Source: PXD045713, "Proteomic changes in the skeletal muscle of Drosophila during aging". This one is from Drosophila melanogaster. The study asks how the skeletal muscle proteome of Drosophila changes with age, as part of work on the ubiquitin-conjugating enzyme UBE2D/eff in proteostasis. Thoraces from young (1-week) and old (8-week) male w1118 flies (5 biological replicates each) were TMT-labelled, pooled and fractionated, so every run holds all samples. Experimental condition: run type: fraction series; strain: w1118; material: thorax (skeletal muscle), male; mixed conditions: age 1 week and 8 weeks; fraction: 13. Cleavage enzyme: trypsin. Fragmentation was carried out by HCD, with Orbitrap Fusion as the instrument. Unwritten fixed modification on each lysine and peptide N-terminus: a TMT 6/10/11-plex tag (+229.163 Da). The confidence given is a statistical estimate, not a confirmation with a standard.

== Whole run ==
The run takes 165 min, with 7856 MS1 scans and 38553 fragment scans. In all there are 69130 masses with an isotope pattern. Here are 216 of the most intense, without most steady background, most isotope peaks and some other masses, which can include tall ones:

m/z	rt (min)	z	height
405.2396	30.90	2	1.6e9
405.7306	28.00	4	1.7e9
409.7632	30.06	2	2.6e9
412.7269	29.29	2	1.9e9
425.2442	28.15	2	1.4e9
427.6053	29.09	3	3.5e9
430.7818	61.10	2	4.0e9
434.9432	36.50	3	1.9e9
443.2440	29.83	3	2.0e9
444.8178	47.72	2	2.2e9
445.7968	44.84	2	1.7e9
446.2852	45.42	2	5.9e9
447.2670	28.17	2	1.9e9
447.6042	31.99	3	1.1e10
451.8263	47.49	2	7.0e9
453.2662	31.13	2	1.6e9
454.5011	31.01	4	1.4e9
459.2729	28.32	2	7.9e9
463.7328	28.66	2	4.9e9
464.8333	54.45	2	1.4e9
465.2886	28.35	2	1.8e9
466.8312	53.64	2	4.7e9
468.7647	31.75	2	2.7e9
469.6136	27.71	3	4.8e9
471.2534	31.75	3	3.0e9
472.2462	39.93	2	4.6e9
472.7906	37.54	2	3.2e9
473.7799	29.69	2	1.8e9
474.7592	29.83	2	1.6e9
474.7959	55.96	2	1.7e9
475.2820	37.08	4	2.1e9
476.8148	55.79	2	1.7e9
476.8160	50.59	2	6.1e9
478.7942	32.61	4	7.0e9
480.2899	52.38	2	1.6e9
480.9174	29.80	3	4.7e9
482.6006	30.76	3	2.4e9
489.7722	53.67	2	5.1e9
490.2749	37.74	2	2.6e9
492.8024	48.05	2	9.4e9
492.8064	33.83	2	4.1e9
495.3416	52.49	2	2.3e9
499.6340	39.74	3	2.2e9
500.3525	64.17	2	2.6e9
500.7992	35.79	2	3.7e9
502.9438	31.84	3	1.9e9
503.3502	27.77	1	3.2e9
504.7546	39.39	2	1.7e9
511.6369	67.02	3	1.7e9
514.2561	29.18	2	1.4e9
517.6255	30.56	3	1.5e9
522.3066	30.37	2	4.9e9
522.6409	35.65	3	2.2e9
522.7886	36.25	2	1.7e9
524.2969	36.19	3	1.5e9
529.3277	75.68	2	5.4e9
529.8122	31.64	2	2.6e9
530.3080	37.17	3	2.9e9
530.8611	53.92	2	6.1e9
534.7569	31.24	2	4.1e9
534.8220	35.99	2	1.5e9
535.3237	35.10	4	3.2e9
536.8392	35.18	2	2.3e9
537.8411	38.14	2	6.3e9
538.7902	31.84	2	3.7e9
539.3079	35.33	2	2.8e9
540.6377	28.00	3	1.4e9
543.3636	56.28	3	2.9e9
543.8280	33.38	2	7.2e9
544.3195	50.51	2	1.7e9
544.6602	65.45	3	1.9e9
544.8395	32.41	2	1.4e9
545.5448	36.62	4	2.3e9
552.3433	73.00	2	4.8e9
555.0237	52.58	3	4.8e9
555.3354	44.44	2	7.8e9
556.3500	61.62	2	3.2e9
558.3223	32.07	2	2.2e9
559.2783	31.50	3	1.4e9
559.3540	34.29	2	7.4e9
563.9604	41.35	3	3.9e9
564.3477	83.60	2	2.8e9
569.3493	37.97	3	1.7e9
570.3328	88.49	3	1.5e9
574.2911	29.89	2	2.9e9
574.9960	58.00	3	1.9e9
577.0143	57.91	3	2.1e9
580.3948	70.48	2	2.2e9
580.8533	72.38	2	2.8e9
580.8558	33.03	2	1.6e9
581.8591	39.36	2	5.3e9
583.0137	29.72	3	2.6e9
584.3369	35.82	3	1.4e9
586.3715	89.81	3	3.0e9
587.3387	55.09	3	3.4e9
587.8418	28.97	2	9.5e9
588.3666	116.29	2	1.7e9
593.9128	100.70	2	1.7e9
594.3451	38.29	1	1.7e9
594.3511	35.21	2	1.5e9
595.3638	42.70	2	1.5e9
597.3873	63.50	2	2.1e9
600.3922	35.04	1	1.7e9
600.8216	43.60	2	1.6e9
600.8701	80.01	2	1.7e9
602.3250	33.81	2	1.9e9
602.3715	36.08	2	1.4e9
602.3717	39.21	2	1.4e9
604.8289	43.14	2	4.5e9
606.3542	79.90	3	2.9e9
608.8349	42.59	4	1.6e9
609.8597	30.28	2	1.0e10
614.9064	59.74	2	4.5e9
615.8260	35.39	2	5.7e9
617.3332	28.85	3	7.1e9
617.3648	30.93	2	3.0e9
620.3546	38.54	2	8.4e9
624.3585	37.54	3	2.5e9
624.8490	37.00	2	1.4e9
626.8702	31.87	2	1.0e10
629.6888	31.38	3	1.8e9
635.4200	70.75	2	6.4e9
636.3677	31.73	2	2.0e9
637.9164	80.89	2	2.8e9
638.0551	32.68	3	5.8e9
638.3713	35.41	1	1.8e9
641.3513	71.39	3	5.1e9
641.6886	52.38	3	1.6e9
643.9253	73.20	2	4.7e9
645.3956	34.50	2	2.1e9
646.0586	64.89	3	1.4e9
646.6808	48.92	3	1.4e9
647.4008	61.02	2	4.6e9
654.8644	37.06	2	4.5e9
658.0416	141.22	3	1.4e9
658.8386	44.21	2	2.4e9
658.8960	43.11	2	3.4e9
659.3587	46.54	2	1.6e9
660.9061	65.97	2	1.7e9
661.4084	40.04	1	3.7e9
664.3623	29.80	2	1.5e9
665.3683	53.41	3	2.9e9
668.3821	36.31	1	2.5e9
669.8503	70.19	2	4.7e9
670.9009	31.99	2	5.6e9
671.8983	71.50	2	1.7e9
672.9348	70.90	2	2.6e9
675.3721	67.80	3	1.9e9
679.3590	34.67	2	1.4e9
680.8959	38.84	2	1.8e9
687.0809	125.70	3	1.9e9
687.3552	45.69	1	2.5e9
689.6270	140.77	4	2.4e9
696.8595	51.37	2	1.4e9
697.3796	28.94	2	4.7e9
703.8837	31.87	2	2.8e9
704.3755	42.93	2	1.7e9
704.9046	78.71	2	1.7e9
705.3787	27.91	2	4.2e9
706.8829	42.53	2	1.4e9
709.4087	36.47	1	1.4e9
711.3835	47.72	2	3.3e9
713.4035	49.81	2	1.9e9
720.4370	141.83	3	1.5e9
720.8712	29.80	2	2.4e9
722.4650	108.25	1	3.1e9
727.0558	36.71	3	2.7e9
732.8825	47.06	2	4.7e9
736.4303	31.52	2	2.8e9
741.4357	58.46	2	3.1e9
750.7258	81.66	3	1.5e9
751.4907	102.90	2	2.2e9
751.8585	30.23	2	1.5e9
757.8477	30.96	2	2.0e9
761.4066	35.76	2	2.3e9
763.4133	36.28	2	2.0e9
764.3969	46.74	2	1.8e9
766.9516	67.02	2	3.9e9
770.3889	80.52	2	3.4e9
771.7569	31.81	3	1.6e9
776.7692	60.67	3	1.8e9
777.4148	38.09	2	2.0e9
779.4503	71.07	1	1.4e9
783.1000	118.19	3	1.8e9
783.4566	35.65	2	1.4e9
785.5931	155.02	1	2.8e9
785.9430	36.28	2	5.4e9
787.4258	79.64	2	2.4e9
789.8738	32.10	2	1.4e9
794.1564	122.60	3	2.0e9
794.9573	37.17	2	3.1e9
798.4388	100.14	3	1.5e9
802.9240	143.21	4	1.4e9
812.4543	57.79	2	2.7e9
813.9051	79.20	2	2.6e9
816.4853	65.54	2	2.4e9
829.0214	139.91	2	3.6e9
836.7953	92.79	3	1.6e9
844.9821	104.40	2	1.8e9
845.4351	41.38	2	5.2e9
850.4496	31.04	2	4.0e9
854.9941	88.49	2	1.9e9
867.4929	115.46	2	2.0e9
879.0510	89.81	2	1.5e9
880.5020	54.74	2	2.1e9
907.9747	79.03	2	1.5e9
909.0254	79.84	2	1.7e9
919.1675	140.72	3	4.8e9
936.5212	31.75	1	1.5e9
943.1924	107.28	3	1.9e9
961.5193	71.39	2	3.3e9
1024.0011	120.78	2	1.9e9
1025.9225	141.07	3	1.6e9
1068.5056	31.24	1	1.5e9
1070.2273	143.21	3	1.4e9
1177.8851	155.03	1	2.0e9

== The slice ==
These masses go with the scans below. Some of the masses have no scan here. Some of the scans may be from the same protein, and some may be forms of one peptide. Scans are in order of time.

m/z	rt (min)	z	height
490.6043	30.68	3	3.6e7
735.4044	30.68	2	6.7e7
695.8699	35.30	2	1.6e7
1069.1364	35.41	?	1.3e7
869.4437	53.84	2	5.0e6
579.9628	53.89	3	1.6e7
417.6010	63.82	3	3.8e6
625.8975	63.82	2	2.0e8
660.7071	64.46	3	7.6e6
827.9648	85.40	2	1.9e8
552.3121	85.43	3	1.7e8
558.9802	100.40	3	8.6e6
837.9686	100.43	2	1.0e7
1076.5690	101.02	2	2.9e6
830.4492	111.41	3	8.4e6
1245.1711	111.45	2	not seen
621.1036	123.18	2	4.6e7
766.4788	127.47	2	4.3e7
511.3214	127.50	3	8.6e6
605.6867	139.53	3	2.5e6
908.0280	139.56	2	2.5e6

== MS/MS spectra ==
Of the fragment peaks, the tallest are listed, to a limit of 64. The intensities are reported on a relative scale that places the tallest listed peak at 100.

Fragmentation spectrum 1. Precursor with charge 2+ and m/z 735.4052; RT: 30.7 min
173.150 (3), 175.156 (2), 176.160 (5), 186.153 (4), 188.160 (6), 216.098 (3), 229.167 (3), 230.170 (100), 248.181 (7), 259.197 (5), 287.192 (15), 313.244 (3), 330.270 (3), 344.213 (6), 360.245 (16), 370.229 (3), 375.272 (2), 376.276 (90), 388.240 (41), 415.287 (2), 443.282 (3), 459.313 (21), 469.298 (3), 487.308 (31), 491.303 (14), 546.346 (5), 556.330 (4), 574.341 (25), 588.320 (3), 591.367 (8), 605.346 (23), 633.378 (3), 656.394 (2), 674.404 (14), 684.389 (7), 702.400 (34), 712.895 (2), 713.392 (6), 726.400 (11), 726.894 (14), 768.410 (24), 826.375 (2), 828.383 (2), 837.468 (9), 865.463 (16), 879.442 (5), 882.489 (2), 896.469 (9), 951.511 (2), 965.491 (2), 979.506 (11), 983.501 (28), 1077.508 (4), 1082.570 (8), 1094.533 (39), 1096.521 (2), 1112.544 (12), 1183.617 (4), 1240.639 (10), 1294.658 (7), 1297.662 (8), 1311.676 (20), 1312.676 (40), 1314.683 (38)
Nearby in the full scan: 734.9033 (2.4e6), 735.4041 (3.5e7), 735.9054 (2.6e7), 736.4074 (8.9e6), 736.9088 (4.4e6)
Labelled peaks:
ion	m/z
int. SQ	216.10
whole tag	230.17
a_1+	259.20
b_1+	287.19
a_2+	360.25
b_2-H2O+	370.23
y_1+	376.28
b_2+	388.24
a_3+	459.31
b_3-H2O+	469.30
b_3+	487.31
y_2+	491.30
a_4+	546.35
b_4-H2O+	556.33
b_4+	574.34
y_3-NH3+	588.32
y_3+	605.35
a_5+	674.40
b_5-H2O+	684.39
b_5+	702.40
precursor-H2O++	726.40
precursor-NH3++	726.89
y_4+	768.41
a_6+	837.47
b_6+	865.46
y_5-NH3+	879.44
y_5+	896.47
a_7+	951.51
y_6-H2O+	965.49
b_7+	979.51
y_6+	983.50
b_8-NH3+	1077.51
y_7+	1082.57
b_8+	1094.53
y_8+	1183.62
Match: GTVSQYNDK (confident)
From: Nuclear pore membrane glycoprotein 210 (Gp210, A1Z6H7)

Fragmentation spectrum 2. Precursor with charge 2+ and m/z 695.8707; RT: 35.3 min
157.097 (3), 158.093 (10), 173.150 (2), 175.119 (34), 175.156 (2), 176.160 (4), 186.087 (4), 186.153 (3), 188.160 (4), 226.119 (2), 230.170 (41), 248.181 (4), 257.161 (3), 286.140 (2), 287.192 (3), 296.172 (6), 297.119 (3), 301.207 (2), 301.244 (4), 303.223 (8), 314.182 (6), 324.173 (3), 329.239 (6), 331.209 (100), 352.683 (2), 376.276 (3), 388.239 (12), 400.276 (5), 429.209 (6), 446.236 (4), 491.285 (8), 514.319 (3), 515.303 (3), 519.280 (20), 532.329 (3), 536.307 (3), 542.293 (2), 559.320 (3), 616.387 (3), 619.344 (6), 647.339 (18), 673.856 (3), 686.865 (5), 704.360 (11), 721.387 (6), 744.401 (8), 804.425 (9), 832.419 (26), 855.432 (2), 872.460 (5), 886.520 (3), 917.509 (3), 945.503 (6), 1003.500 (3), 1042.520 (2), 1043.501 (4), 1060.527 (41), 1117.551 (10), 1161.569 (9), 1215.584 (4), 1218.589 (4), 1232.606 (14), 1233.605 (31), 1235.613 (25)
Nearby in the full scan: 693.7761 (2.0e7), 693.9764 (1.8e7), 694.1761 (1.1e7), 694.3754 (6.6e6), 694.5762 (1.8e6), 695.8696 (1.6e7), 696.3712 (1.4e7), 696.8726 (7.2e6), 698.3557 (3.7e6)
Labelled peaks:
ion	m/z
int. GV	157.10
y_1-NH3+	158.09
y_1+	175.12
int. QG	186.09
whole tag	230.17
y_2-NH3+	257.16
int. LDG	286.14
a_1+	303.22
y_3-NH3+	314.18
y_3+	331.21
b_2+	388.24
y_4-NH3+	429.21
y_4+	446.24
a_3+	491.29
b_3+	519.28
y_5-NH3+	542.29
y_5+	559.32
a_4+	619.34
b_4+	647.34
precursor-H2O++	686.87
b_5+	704.36
y_7+	744.40
a_6+	804.43
b_6+	832.42
y_8-NH3+	855.43
y_8+	872.46
a_7+	917.51
b_7+	945.50
y_9+	1003.50
b_8-H2O+	1042.52
b_8-NH3+	1043.50
b_8+	1060.53
b_9+	1117.55
Match: TGMQGQLDGVR (confident)
From: Exocyst complex component 3 (Sec6, Q9V8K2)

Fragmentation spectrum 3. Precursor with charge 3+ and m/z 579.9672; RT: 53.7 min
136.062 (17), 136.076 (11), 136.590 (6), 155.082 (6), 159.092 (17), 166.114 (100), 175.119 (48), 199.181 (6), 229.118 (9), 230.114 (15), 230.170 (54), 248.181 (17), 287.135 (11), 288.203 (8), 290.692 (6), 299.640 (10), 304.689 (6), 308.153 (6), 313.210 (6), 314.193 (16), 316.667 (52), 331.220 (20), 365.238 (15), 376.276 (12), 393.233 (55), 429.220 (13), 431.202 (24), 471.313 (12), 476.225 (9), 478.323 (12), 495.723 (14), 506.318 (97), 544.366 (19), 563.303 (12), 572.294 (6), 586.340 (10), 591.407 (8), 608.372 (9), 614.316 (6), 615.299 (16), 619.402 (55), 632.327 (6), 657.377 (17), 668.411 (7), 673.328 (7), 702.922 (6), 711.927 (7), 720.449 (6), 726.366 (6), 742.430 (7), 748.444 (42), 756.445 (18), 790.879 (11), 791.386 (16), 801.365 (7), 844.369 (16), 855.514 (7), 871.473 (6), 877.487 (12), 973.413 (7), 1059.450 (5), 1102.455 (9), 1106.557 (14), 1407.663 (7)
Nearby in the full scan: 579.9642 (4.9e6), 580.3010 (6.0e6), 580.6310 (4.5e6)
Labelled peaks:
ion	m/z
imm(Y)	136.08
imm(W)	159.09
y_2++	166.11
y_1+	175.12
whole tag	230.17
y_4-NH3++	308.15
y_2-H2O+	313.21
y_2-NH3+	314.19
y_4++	316.67
y_2+	331.22
a_1+	365.24
b_1+	393.23
y_3-NH3+	429.22
y_7++	431.20
a_2+	478.32
y_8++	495.72
b_2+	506.32
a_3+	591.41
y_4-H2O+	614.32
y_4-NH3+	615.30
b_3+	619.40
y_4+	632.33
y_11++	673.33
a_4+	720.45
b_4+	748.44
y_7-NH3+	844.37
b_5+	877.49
y_8-NH3+	973.41
y_9-NH3+	1102.46
b_8+	1106.56
b_10+	1407.66
Match: YLIEEGGDWDRR (probable)
From: 26S proteasome non-ATPase regulatory subunit 6 (Rpn7, Q9V3G7)

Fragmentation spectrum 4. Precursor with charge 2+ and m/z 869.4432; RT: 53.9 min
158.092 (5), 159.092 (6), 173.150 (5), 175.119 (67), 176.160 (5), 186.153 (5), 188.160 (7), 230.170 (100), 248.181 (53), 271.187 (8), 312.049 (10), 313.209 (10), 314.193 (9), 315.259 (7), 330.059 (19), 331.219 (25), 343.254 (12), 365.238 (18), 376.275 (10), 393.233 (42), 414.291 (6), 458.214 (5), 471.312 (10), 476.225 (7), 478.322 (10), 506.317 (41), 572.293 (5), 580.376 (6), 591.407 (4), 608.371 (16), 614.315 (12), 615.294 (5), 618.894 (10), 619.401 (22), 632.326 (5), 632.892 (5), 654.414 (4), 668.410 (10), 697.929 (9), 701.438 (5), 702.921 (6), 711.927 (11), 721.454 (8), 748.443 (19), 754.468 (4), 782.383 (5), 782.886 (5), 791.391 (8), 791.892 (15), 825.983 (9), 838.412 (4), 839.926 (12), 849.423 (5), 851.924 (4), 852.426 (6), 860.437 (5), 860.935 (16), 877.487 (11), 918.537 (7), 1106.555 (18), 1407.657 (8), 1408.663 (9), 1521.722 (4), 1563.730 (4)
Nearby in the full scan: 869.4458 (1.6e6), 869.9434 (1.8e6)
The same neutral mass as scan 3, in a different charge state and at about the same time. Shared peaks include scan 3's b_3+, b_4+, b_5+, b_8+, b_10+, y_1+, y_2+ and y_4+.
Labelled peaks:
ion	m/z
y_1-NH3+	158.09
imm(W)	159.09
y_1+	175.12
whole tag	230.17
y_2-H2O+	313.21
y_2-NH3+	314.19
y_2+	331.22
a_1+	365.24
b_1+	393.23
int. WDR	458.21
a_2+	478.32
b_2+	506.32
a_3+	591.41
y_4-H2O+	614.32
y_4-NH3+	615.29
b_3+	619.40
y_4+	632.33
b_4+	748.44
b_11++	782.38
b_11++ iso1	782.89
precursor-H2O++	860.44
precursor-NH3++	860.94
b_5+	877.49
b_8+	1106.56
b_10+	1407.66
b_10+ iso1	1408.66
Match: YLIEEGGDWDRR (confident)
From: 26S proteasome non-ATPase regulatory subunit 6 (Rpn7, Q9V3G7)

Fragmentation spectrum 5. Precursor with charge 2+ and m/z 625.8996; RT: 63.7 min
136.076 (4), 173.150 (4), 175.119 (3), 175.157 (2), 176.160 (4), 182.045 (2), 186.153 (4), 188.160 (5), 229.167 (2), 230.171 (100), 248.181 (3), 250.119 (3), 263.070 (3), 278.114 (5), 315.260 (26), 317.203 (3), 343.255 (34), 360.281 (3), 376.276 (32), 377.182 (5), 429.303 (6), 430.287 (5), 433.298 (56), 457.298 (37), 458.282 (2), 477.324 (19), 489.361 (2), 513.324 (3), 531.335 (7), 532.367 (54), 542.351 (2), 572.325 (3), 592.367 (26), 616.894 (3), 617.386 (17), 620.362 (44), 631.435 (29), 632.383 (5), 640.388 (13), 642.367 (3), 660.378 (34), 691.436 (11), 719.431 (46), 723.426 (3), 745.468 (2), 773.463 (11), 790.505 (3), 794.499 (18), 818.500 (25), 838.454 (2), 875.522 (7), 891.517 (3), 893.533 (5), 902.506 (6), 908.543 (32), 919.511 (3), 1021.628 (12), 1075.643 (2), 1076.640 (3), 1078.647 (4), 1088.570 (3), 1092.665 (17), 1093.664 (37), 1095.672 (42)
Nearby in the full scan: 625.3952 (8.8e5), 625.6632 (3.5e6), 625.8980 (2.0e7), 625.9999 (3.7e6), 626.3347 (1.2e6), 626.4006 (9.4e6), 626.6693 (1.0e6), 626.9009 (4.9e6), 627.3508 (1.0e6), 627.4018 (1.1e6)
Labelled peaks:
ion	m/z
imm(Y)	136.08
whole tag	230.17
int. NY-CO	250.12
int. NY	278.11
a_1+	315.26
b_1+	343.26
y_1+	376.28
int. NYV	377.18
a_2+	429.30
y_2+	433.30
b_2+	457.30
y_3+	532.37
a_3+	592.37
precursor-H2O++	616.89
precursor-NH3++	617.39
b_3+	620.36
y_4+	631.44
a_4+	691.44
b_4+	719.43
a_5+	790.51
y_5+	794.50
b_5+	818.50
b_6+	875.52
y_6-NH3+	891.52
y_6+	908.54
Match: LNYVVGK (confident)
From: N-acyl-aliphatic-L-amino acid amidohydrolase (CG6726, Q7JUX5)
Probable second peptide in the scan: SLTEIEADM(ox)YTK, 3+, precursor 625.67. Ions: b_2+ 430.29, y_2+ 477.32, b_3+ 531.34, y_3+ 640.39, b_4+ 660.38, b_5+ 773.46, b_6+ 902.51, b_8+ 1088.57

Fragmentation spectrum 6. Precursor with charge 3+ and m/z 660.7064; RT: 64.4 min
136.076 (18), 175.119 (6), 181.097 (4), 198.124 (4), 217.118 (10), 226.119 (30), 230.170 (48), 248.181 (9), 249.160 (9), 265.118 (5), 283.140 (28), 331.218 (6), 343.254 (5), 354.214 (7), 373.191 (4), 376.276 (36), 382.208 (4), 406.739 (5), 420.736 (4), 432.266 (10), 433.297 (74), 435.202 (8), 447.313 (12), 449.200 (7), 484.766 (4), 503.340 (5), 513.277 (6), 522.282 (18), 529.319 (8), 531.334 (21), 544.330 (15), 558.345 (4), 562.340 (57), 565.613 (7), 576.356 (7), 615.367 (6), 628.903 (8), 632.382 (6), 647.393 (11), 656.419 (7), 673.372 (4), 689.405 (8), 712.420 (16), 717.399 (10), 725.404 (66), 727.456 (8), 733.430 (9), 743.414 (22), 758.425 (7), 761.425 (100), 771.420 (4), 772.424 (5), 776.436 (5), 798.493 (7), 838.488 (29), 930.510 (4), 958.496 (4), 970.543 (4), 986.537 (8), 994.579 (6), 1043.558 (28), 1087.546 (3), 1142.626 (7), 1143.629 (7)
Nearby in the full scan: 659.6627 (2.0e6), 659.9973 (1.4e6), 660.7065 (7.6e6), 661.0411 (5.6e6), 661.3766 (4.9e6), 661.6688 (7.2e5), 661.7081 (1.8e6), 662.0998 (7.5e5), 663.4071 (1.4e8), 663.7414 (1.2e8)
Labelled peaks:
ion	m/z
imm(Y)	136.08
int. PQ-CO	198.12
int. PQ	226.12
whole tag	230.17
int. PQG	283.14
b_1+	331.22
y_1+	376.28
int. PQGV	382.21
b_2+	432.27
y_2+	433.30
a_3+	503.34
b_3+	531.33
y_3-H2O+	544.33
y_3+	562.34
y_4+	725.40
a_5+	733.43
b_5-H2O+	743.41
b_5+	761.43
y_5+	838.49
b_7+	986.54
y_7+	994.58
b_8+	1043.56
b_9+	1142.63
b_9+ iso1	1143.63
Match: TTVETPQGVLYEGK (confident)
From: Uridine kinase (l(2)k01209, Q8MQK4)

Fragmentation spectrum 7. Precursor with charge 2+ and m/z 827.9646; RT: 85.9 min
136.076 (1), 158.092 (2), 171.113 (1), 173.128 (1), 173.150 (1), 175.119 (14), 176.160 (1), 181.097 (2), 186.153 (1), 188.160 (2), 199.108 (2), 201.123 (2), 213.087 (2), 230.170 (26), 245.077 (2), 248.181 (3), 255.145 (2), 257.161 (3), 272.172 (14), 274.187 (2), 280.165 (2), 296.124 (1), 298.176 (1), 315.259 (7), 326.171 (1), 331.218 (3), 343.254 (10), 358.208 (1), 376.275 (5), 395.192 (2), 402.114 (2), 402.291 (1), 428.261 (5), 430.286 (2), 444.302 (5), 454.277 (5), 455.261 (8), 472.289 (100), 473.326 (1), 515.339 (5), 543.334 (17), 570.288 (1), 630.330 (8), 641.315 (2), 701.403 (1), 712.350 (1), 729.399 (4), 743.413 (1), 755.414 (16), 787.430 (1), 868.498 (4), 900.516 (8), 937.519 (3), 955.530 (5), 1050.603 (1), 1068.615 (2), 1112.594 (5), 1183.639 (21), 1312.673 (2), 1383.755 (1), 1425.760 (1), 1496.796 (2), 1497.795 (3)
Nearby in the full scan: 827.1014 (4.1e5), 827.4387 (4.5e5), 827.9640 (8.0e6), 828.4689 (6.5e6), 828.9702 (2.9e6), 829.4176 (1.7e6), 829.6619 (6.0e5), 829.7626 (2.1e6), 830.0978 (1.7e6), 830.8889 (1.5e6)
Labelled peaks:
ion	m/z
y_1-NH3+	158.09
int. PT-CO	171.11
int. LS-CO	173.13
y_1+	175.12
int. PT-H2O	181.10
int. PT	199.11
int. LS	201.12
int. PD	213.09
whole tag	230.17
y_2-NH3+	257.16
y_2+	274.19
int. PTV-H2O	280.17
int. PTV	298.18
a_1+	315.26
int. PDL	326.17
b_1+	343.25
y_3-NH3+	358.21
a_2+	444.30
y_4-H2O+	454.28
y_4-NH3+	455.26
a_3+	515.34
b_3+	543.33
y_5-NH3+	570.29
int. PDLSID	641.32
b_5+	755.41
y_7+	787.43
b_6+	868.50
y_8+	900.52
b_7-H2O+	937.52
b_7+	955.53
b_8-H2O+	1050.60
b_8+	1068.62
y_10+	1112.59
b_9+	1183.64
y_12+	1312.67
Match: LEAPDLSIDPTVR (confident)
From: RE09178p (bumpel, Q8SXL4)

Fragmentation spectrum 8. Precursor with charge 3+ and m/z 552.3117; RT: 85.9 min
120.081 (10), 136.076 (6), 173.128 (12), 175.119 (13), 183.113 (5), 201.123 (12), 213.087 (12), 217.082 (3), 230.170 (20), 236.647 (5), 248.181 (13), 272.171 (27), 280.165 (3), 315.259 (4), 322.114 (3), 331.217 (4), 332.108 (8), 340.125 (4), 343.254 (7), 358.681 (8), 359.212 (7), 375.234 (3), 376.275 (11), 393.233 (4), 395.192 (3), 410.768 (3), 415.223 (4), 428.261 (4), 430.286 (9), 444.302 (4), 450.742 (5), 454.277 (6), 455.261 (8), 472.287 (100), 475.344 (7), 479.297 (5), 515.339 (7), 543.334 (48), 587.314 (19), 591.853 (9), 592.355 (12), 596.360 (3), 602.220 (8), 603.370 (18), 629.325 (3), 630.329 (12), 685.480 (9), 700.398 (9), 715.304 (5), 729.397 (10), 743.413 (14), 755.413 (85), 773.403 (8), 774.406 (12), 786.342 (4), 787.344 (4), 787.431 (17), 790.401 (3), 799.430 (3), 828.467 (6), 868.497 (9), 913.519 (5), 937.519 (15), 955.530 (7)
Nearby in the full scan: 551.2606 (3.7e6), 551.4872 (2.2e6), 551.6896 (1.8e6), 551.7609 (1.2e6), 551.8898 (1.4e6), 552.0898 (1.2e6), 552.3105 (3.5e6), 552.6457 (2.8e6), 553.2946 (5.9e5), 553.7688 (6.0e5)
The same neutral mass as scan 7, in a different charge state and at about the same time. Recurring here: scan 7's b_1+, b_3+, b_5+, b_6+, b_7+, y_1+ and y_7+.
Labelled peaks:
ion	m/z
int. LS-CO	173.13
y_1+	175.12
int. LS-H2O	183.11
int. LS	201.12
int. PD	213.09
whole tag	230.17
y_4++	236.65
a_1+	315.26
b_1+	343.25
y_3+	375.23
a_2+	444.30
y_4-H2O+	454.28
y_4-NH3+	455.26
y_4+	472.29
a_3+	515.34
b_3+	543.33
y_5+	587.31
y_6+	700.40
b_5+	755.41
y_7+	787.43
b_6+	868.50
b_7-H2O+	937.52
b_7+	955.53
Match: LEAPDLSIDPTVR (confident)
From: RE09178p (bumpel, Q8SXL4)
Probable second peptide in the scan: TVPSELGLELDPR, 3+, precursor 552.31. Ions: y_2+ 272.17, b_2+ 430.29, y_5+ 629.33, b_5+ 743.41, y_7+ 799.43, b_7+ 913.52

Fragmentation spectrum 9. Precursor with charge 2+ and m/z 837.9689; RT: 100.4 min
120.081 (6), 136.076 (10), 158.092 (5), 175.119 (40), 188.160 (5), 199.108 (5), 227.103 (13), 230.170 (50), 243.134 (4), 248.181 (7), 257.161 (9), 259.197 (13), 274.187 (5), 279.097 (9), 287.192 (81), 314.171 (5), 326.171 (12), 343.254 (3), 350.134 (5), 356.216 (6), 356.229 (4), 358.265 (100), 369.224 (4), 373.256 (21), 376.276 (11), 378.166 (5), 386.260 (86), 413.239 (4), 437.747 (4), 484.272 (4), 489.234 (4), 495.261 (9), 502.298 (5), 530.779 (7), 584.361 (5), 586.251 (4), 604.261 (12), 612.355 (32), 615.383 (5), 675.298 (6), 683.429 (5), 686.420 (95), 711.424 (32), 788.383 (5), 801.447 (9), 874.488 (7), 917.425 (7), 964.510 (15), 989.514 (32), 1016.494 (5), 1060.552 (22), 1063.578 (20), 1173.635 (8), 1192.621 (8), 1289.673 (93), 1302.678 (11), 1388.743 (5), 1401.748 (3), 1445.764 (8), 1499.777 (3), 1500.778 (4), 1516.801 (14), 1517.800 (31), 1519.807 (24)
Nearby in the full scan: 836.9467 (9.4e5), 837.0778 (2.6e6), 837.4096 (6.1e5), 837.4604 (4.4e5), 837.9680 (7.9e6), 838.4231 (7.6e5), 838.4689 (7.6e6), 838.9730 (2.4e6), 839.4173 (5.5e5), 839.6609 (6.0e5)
Labelled peaks:
ion	m/z
imm(Y)	136.08
y_1-NH3+	158.09
y_1+	175.12
int. PE-CO	199.11
int. PE	227.10
whole tag	230.17
int. LE	243.13
y_2-NH3+	257.16
a_1+	259.20
y_2+	274.19
int. YD	279.10
b_1+	287.19
int. ALE	314.17
int. VPE	326.17
int. YDA	350.13
y_3-NH3+	356.23
a_2+	358.27
y_3+	373.26
int. VYD	378.17
b_2+	386.26
int. ALEV	413.24
int. PEVY	489.23
y_4+	502.30
a_4+	584.36
int. PEVYD	604.26
b_4+	612.36
y_5+	615.38
int. PEVYDA	675.30
a_5+	683.43
y_6+	686.42
b_5+	711.42
y_7+	801.45
b_6+	874.49
y_8+	964.51
b_7+	989.51
b_8+	1060.55
y_9+	1063.58
b_9+	1173.64
y_10+	1192.62
y_11+	1289.67
b_10+	1302.68
y_12+	1388.74
b_11+	1401.75
Match: GVPEVYDALEVVR (confident)
From: Exocyst complex component 3 (Sec6, Q9V8K2)

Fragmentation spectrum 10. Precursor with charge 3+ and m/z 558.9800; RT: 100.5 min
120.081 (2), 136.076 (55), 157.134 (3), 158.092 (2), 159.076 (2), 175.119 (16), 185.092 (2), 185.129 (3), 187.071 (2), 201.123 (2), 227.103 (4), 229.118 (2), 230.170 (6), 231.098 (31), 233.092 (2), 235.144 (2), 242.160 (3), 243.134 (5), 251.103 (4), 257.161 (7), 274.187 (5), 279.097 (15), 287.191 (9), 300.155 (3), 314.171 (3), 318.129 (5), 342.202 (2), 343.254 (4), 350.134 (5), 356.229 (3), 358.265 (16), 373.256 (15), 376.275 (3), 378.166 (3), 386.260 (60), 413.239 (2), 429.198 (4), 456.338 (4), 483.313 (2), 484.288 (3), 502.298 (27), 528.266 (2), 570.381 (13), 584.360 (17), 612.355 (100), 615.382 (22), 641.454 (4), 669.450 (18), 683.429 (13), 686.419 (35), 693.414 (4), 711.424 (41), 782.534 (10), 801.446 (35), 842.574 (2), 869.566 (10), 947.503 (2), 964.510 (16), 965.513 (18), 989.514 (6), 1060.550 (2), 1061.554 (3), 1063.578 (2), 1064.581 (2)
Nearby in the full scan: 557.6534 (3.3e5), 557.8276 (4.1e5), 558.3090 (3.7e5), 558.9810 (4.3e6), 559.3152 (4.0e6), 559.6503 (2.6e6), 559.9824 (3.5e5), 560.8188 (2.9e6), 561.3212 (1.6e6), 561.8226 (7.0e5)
Same neutral mass as scan 9, in a different charge state and at about the same time. Shared peaks include scan 9's y_2+, y_3+, y_4+, y_5+, y_6+, y_7+, y_8+ and y_9+.
Labelled peaks:
ion	m/z
imm(Y)	136.08
int. AL-CO	157.13
y_1-NH3+	158.09
int. DA-CO	159.08
y_1+	175.12
int. AL	185.13
int. DA	187.07
int. EV-CO	201.12
int. PE	227.10
int. EV	229.12
whole tag	230.17
int. LE	243.13
int. YD-CO	251.10
y_2-NH3+	257.16
y_2+	274.19
int. YD	279.10
b_1+	287.19
int. DAL	300.16
int. ALE	314.17
int. LEV	342.20
int. YDA	350.13
y_3-NH3+	356.23
a_2+	358.27
y_3+	373.26
int. VYD	378.17
b_2+	386.26
int. ALEV	413.24
int. DALE	429.20
b_3+	483.31
y_4-H2O+	484.29
y_4+	502.30
a_4+	584.36
b_4+	612.36
y_5+	615.38
a_5+	683.43
y_6+	686.42
b_5-H2O+	693.41
b_5+	711.42
y_7+	801.45
y_8+	964.51
y_8+ iso1	965.51
b_7+	989.51
b_8+	1060.55
b_8+ iso1	1061.55
y_9+	1063.58
Match: GVPEVYDALEVVR (confident)
From: Exocyst complex component 3 (Sec6, Q9V8K2)

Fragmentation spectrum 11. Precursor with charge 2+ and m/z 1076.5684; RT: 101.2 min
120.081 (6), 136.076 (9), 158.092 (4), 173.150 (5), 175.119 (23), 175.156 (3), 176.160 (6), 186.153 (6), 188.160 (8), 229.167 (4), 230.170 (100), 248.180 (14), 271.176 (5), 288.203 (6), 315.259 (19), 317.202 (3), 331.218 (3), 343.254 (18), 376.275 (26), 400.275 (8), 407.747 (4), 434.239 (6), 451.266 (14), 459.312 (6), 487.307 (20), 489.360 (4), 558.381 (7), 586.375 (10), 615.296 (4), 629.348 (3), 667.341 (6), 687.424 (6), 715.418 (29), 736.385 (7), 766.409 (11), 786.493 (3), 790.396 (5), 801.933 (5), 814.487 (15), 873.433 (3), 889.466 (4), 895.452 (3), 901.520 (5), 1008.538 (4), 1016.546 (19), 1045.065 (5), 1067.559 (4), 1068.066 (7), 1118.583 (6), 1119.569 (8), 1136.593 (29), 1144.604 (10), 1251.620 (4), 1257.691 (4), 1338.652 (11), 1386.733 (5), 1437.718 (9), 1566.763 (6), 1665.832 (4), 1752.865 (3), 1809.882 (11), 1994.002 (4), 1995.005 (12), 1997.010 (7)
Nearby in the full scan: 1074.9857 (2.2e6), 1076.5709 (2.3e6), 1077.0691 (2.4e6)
Labelled peaks:
ion	m/z
imm(Y)	136.08
y_1-NH3+	158.09
y_1+	175.12
whole tag	230.17
y_2-NH3+	271.18
y_2+	288.20
a_1+	315.26
b_1+	343.25
b_2+	400.28
y_3-NH3+	434.24
y_3+	451.27
a_3+	459.31
b_3+	487.31
a_4+	558.38
b_4+	586.38
y_5+	667.34
a_5+	687.42
b_5+	715.42
y_6+	766.41
a_6+	786.49
b_6+	814.49
y_7+	895.45
b_7+	901.52
y_8+	1008.54
b_8+	1016.55
precursor-H2O++	1067.56
precursor-NH3++	1068.07
y_9-H2O+	1118.58
y_9-NH3+	1119.57
y_9+	1136.59
b_9+	1144.60
y_10+	1251.62
b_10+	1257.69
y_11+	1338.65
b_11+	1386.73
y_12+	1437.72
y_13+	1566.76
y_14+	1665.83
y_15+	1752.87
y_16+	1809.88
Match: LGSVEVSDQLEVSEYLR (confident)
From: Venom dipeptidyl peptidase 4 (Dpp10, X2J9P4)

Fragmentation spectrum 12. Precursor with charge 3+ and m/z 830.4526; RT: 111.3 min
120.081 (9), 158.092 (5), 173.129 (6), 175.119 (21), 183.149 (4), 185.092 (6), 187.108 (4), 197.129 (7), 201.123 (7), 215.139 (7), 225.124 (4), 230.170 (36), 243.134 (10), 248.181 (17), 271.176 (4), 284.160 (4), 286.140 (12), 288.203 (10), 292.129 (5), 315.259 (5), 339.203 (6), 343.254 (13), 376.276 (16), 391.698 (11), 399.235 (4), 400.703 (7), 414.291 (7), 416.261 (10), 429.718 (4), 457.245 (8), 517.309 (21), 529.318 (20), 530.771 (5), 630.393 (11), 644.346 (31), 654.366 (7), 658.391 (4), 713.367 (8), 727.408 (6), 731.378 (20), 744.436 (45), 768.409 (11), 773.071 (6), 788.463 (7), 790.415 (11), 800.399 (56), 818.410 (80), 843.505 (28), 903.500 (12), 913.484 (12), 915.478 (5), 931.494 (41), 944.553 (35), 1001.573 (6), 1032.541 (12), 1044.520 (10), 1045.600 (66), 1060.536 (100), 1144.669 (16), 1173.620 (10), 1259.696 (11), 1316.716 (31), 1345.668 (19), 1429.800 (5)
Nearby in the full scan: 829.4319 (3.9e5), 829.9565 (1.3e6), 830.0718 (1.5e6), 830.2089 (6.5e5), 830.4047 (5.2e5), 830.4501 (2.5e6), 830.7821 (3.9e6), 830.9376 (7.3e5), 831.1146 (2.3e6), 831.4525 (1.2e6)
Labelled peaks:
ion	m/z
y_1-NH3+	158.09
int. SL-CO	173.13
y_1+	175.12
int. LT-H2O	197.13
int. SL	201.12
int. LT	215.14
int. LE-H2O	225.12
whole tag	230.17
int. LE	243.13
y_2-NH3+	271.18
int. IGD	286.14
y_2+	288.20
a_1+	315.26
b_1+	343.25
y_3-NH3+	399.24
b_2+	414.29
y_3+	416.26
y_4+	517.31
b_3+	529.32
y_5+	630.39
b_4+	644.35
b_5-H2O+	713.37
y_6-NH3+	727.41
b_5+	731.38
y_6+	744.44
a_6+	790.42
b_6-H2O+	800.40
b_6+	818.41
y_7+	843.51
a_7+	903.50
b_7-H2O+	913.48
b_7+	931.49
y_8+	944.55
a_8+	1032.54
y_9+	1045.60
b_8+	1060.54
y_10+	1144.67
b_9+	1173.62
y_11+	1259.70
y_12+	1316.72
b_11+	1345.67
y_13+	1429.80
Match: LADDSSLEIGDVTTVNLTQLR (confident)
From: N-acyl-aliphatic-L-amino acid amidohydrolase (CG6726, Q7JUX5)

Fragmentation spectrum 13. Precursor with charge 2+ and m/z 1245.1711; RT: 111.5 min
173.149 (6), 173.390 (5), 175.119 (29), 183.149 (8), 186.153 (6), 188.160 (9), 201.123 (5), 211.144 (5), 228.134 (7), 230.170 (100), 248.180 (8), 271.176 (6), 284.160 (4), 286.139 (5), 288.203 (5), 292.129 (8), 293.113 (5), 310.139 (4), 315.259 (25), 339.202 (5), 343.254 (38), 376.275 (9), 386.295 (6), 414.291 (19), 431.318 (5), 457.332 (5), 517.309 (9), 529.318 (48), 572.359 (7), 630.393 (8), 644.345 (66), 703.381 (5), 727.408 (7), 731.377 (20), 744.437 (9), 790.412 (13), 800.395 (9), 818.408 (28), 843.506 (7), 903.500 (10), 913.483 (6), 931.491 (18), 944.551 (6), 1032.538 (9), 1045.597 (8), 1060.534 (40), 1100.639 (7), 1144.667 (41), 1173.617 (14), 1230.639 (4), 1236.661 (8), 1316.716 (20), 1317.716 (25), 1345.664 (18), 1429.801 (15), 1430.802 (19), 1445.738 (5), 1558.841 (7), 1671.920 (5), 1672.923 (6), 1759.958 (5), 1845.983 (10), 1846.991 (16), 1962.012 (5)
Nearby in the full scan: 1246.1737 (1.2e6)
The same neutral mass as scan 12, in a different charge state and at about the same time. Recurring here: that scan's y_5+, y_6+, y_7+, y_8+, y_9+, y_10+, y_12+ and y_13+.
Labelled peaks:
ion	m/z
y_1+	175.12
int. SL	201.12
int. NL	228.13
whole tag	230.17
y_2-NH3+	271.18
int. IGD	286.14
y_2+	288.20
a_1+	315.26
b_1+	343.25
a_2+	386.30
b_2+	414.29
y_4+	517.31
b_3+	529.32
y_5+	630.39
b_4+	644.35
a_5+	703.38
y_6-NH3+	727.41
b_5+	731.38
y_6+	744.44
a_6+	790.41
b_6-H2O+	800.40
b_6+	818.41
y_7+	843.51
a_7+	903.50
b_7-H2O+	913.48
b_7+	931.49
y_8+	944.55
a_8+	1032.54
y_9+	1045.60
b_8+	1060.53
y_10+	1144.67
b_9+	1173.62
b_10+	1230.64
precursor-NH3++	1236.66
y_12+	1316.72
y_12+ iso1	1317.72
b_11+	1345.66
y_13+	1429.80
y_13+ iso1	1430.80
y_14+	1558.84
y_15+	1671.92
y_15+ iso1	1672.92
y_17+	1845.98
y_17+ iso1	1846.99
Match: LADDSSLEIGDVTTVNLTQLR (confident)
From: N-acyl-aliphatic-L-amino acid amidohydrolase (CG6726, Q7JUX5)

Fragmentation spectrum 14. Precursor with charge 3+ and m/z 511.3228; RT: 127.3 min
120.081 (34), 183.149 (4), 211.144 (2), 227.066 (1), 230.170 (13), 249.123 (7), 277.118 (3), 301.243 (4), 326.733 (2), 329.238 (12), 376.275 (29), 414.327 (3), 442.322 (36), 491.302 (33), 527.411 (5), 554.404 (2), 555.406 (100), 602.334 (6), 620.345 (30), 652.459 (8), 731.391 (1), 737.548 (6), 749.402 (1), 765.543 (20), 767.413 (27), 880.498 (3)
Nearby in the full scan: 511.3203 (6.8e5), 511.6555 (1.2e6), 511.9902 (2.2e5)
Labelled peaks:
ion	m/z
imm(F)	120.08
int. LP-CO	183.15
int. LP	211.14
whole tag	230.17
int. FE-CO	249.12
int. FE	277.12
a_1+	301.24
b_1+	329.24
y_1+	376.28
a_2+	414.33
b_2+	442.32
y_2+	491.30
a_3+	527.41
b_3+	555.41
y_3-H2O+	602.33
y_3+	620.35
b_4+	652.46
a_5+	737.55
y_4-H2O+	749.40
b_5+	765.54
y_4+	767.41
y_5+	880.50
Match: VLLPIFEDK (confident)
From: Nuclear pore membrane glycoprotein 210 (Gp210, A1Z6H7)

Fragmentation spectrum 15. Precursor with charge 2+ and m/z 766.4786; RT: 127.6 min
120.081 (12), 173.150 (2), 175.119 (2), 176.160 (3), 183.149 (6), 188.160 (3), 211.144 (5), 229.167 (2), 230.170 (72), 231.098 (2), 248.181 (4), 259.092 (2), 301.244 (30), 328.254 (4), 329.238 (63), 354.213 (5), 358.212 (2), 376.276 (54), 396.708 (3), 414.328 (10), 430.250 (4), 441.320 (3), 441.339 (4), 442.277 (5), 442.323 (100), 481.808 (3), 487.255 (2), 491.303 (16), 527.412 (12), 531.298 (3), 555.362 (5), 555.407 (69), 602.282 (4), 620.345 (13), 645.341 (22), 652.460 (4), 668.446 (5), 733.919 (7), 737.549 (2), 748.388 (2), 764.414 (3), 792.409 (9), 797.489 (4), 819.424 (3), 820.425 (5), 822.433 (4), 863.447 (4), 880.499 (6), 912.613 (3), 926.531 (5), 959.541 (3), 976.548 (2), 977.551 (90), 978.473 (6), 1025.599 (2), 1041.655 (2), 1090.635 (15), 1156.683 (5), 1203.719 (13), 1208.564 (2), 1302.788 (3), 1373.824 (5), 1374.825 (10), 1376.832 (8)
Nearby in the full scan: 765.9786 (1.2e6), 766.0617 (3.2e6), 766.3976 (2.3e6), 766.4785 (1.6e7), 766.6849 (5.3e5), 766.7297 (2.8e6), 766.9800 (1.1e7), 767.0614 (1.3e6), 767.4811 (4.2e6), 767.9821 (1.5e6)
The same neutral mass as scan 14, in a different charge state and at about the same time. Recurring here: scan 14's b_1+, b_2+, b_3+, b_4+, y_1+, y_2+, y_3+ and y_5+.
Labelled peaks:
ion	m/z
imm(F)	120.08
int. LP-CO	183.15
int. LP	211.14
whole tag	230.17
a_1+	301.24
b_1+	329.24
int. PIF	358.21
y_1+	376.28
a_2+	414.33
b_2+	442.32
int. PIFE	487.26
y_2+	491.30
a_3+	527.41
b_3+	555.41
int. PIFED	602.28
y_3+	620.35
b_4+	652.46
y_5+	880.50
b_6+	912.61
y_6-H2O+	959.54
y_6+	977.55
b_7+	1041.66
y_7+	1090.64
b_8+	1156.68
y_8+	1203.72
Match: VLLPIFEDK (confident)
From: Nuclear pore membrane glycoprotein 210 (Gp210, A1Z6H7)

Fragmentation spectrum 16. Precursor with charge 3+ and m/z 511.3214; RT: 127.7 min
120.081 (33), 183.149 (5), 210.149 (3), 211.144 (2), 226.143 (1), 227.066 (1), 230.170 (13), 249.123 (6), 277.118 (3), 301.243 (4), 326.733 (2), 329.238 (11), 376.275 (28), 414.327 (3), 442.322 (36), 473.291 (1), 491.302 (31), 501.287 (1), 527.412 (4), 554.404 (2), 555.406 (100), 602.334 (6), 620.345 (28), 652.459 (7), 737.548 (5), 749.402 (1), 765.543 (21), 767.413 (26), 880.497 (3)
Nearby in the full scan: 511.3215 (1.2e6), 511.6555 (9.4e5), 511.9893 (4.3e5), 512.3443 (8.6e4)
Same neutral mass as scan 15, in a different charge state and at about the same time. Shared peaks include scan 15's b_1+, b_2+, b_3+, b_4+, y_1+, y_2+, y_3+ and y_5+.
Labelled peaks:
ion	m/z
imm(F)	120.08
int. LP-CO	183.15
int. LP	211.14
whole tag	230.17
int. FE-CO	249.12
int. FE	277.12
a_1+	301.24
b_1+	329.24
y_1+	376.28
a_2+	414.33
b_2+	442.32
y_2-H2O+	473.29
y_2+	491.30
a_3+	527.41
b_3+	555.41
y_3-H2O+	602.33
y_3+	620.35
b_4+	652.46
a_5+	737.55
y_4-H2O+	749.40
b_5+	765.54
y_4+	767.41
y_5+	880.50
Match: VLLPIFEDK (confident)
From: Nuclear pore membrane glycoprotein 210 (Gp210, A1Z6H7)

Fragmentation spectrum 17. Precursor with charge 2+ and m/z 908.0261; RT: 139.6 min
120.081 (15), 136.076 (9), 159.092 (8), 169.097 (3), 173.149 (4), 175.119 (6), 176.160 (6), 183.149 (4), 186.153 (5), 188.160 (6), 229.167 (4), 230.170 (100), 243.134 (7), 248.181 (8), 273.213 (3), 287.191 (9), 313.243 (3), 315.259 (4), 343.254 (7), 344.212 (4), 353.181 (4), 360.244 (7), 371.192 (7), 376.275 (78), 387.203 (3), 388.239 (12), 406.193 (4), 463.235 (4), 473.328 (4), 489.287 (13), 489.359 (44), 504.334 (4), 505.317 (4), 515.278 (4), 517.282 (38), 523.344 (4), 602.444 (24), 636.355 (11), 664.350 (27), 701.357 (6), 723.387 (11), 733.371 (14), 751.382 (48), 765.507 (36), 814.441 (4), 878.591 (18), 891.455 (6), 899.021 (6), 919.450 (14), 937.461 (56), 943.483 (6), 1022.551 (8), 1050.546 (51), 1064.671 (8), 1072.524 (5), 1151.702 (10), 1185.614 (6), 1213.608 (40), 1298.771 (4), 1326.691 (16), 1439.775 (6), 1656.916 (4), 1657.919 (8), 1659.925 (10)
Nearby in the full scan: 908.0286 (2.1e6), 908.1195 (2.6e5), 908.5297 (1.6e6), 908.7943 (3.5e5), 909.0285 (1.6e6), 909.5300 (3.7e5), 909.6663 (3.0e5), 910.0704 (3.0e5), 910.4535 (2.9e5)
Labelled peaks:
ion	m/z
imm(F)	120.08
imm(Y)	136.08
imm(W)	159.09
whole tag	230.17
b_1+	287.19
a_2+	360.24
y_1+	376.28
int. SWI	387.20
b_2+	388.24
int. WIY	463.24
a_3+	489.29
y_2+	489.36
b_3+	517.28
y_3+	602.44
a_4+	636.36
b_4+	664.35
a_5+	723.39
b_5-H2O+	733.37
b_5+	751.38
y_4+	765.51
y_5+	878.59
precursor-H2O++	899.02
b_6-H2O+	919.45
b_6+	937.46
a_7+	1022.55
b_7+	1050.55
y_6+	1064.67
y_7+	1151.70
a_8+	1185.61
b_8+	1213.61
y_8+	1298.77
b_9+	1326.69
b_10+	1439.78
Match: GTEFSWIYILK (confident)
From: BOS complex subunit TMEM147 (anon-35Fc, Q9V3I6)

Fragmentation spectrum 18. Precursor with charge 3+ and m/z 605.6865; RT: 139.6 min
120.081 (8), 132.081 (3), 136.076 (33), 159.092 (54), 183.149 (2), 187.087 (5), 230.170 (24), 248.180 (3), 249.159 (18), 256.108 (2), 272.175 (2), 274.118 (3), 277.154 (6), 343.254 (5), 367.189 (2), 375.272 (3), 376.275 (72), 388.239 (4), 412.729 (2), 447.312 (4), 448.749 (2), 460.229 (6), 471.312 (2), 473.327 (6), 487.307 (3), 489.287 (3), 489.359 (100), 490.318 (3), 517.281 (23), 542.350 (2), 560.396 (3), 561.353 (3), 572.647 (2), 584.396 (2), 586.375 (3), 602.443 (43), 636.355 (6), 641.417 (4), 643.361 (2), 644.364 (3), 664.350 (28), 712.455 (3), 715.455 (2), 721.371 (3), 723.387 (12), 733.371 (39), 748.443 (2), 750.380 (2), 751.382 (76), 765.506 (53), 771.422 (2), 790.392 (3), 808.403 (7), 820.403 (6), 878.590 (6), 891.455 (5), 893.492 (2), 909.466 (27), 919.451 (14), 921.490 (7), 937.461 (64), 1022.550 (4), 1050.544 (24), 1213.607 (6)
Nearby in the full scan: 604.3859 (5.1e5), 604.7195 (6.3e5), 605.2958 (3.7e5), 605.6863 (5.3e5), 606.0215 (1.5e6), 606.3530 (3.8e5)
Same neutral mass as scan 17, at another charge and at about the same time. Recurring here: that scan's b_6+, b_7+, b_8+, y_1+, y_2+, y_3+, y_4+ and y_5+.
Labelled peaks:
ion	m/z
imm(F)	120.08
imm(Y)	136.08
imm(W)	159.09
whole tag	230.17
int. IY-CO	249.16
int. SW-H2O	256.11
int. SW	274.12
int. IY	277.15
y_1+	376.28
b_2+	388.24
a_3+	489.29
y_2+	489.36
b_3+	517.28
y_3+	602.44
a_4+	636.36
b_4+	664.35
a_5+	723.39
b_5-H2O+	733.37
b_5+	751.38
y_4+	765.51
y_5+	878.59
a_6+	909.47
b_6-H2O+	919.45
b_6+	937.46
a_7+	1022.55
b_7+	1050.54
b_8+	1213.61
Match: GTEFSWIYILK (confident)
From: BOS complex subunit TMEM147 (anon-35Fc, Q9V3I6)

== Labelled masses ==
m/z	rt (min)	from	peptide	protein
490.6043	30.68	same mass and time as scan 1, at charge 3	GTVSQYNDK	Gp210
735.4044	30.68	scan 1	GTVSQYNDK	Gp210
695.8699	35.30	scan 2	TGMQGQLDGVR	Sec6
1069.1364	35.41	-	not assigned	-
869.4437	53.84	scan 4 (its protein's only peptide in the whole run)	YLIEEGGDWDRR	Rpn7 (rests on one peptide)
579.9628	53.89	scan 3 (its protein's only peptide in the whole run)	YLIEEGGDWDRR	Rpn7 (rests on one peptide)
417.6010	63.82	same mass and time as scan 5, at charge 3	LNYVVGK	N-acyl-aliphatic-L-amino acid amidohydrolase (Q7JUX5)
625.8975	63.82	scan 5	LNYVVGK	N-acyl-aliphatic-L-amino acid amidohydrolase (Q7JUX5)
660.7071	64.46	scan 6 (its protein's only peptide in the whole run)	TTVETPQGVLYEGK	Uridine kinase (Q8MQK4) (rests on one peptide)
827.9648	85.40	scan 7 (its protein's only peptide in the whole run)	LEAPDLSIDPTVR	bumpel (rests on one peptide)
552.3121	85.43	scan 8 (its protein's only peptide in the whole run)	LEAPDLSIDPTVR	bumpel (rests on one peptide)
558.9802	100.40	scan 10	GVPEVYDALEVVR	Sec6
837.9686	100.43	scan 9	GVPEVYDALEVVR	Sec6
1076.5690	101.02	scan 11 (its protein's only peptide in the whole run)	LGSVEVSDQLEVSEYLR	Dpp10 (rests on one peptide)
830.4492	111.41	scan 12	LADDSSLEIGDVTTVNLTQLR	N-acyl-aliphatic-L-amino acid amidohydrolase (Q7JUX5)
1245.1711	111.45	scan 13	LADDSSLEIGDVTTVNLTQLR	N-acyl-aliphatic-L-amino acid amidohydrolase (Q7JUX5)
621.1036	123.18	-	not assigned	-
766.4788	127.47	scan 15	VLLPIFEDK	Gp210
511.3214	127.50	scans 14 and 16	VLLPIFEDK	Gp210
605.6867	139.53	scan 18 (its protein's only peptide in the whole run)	GTEFSWIYILK	anon-35Fc (rests on one peptide)
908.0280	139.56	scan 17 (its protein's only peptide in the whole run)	GTEFSWIYILK	anon-35Fc (rests on one peptide)

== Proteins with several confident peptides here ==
- Scans 1, 14, 15 and 16: 2 peptides of Nuclear pore membrane glycoprotein 210 (Gp210, A1Z6H7). These scans cover residues 28-36 and 835-843 of its 1876 residues.
- Scans 2, 9 and 10: 2 peptides of Exocyst complex component 3 (Sec6, Q9V8K2). These scans cover residues 51-61 and 90-102 of its 738 residues.
- Scans 5, 12 and 13: 2 peptides of N-acyl-aliphatic-L-amino acid amidohydrolase (CG6726, Q7JUX5). These scans cover residues 231-237 and 249-269 of its 413 residues.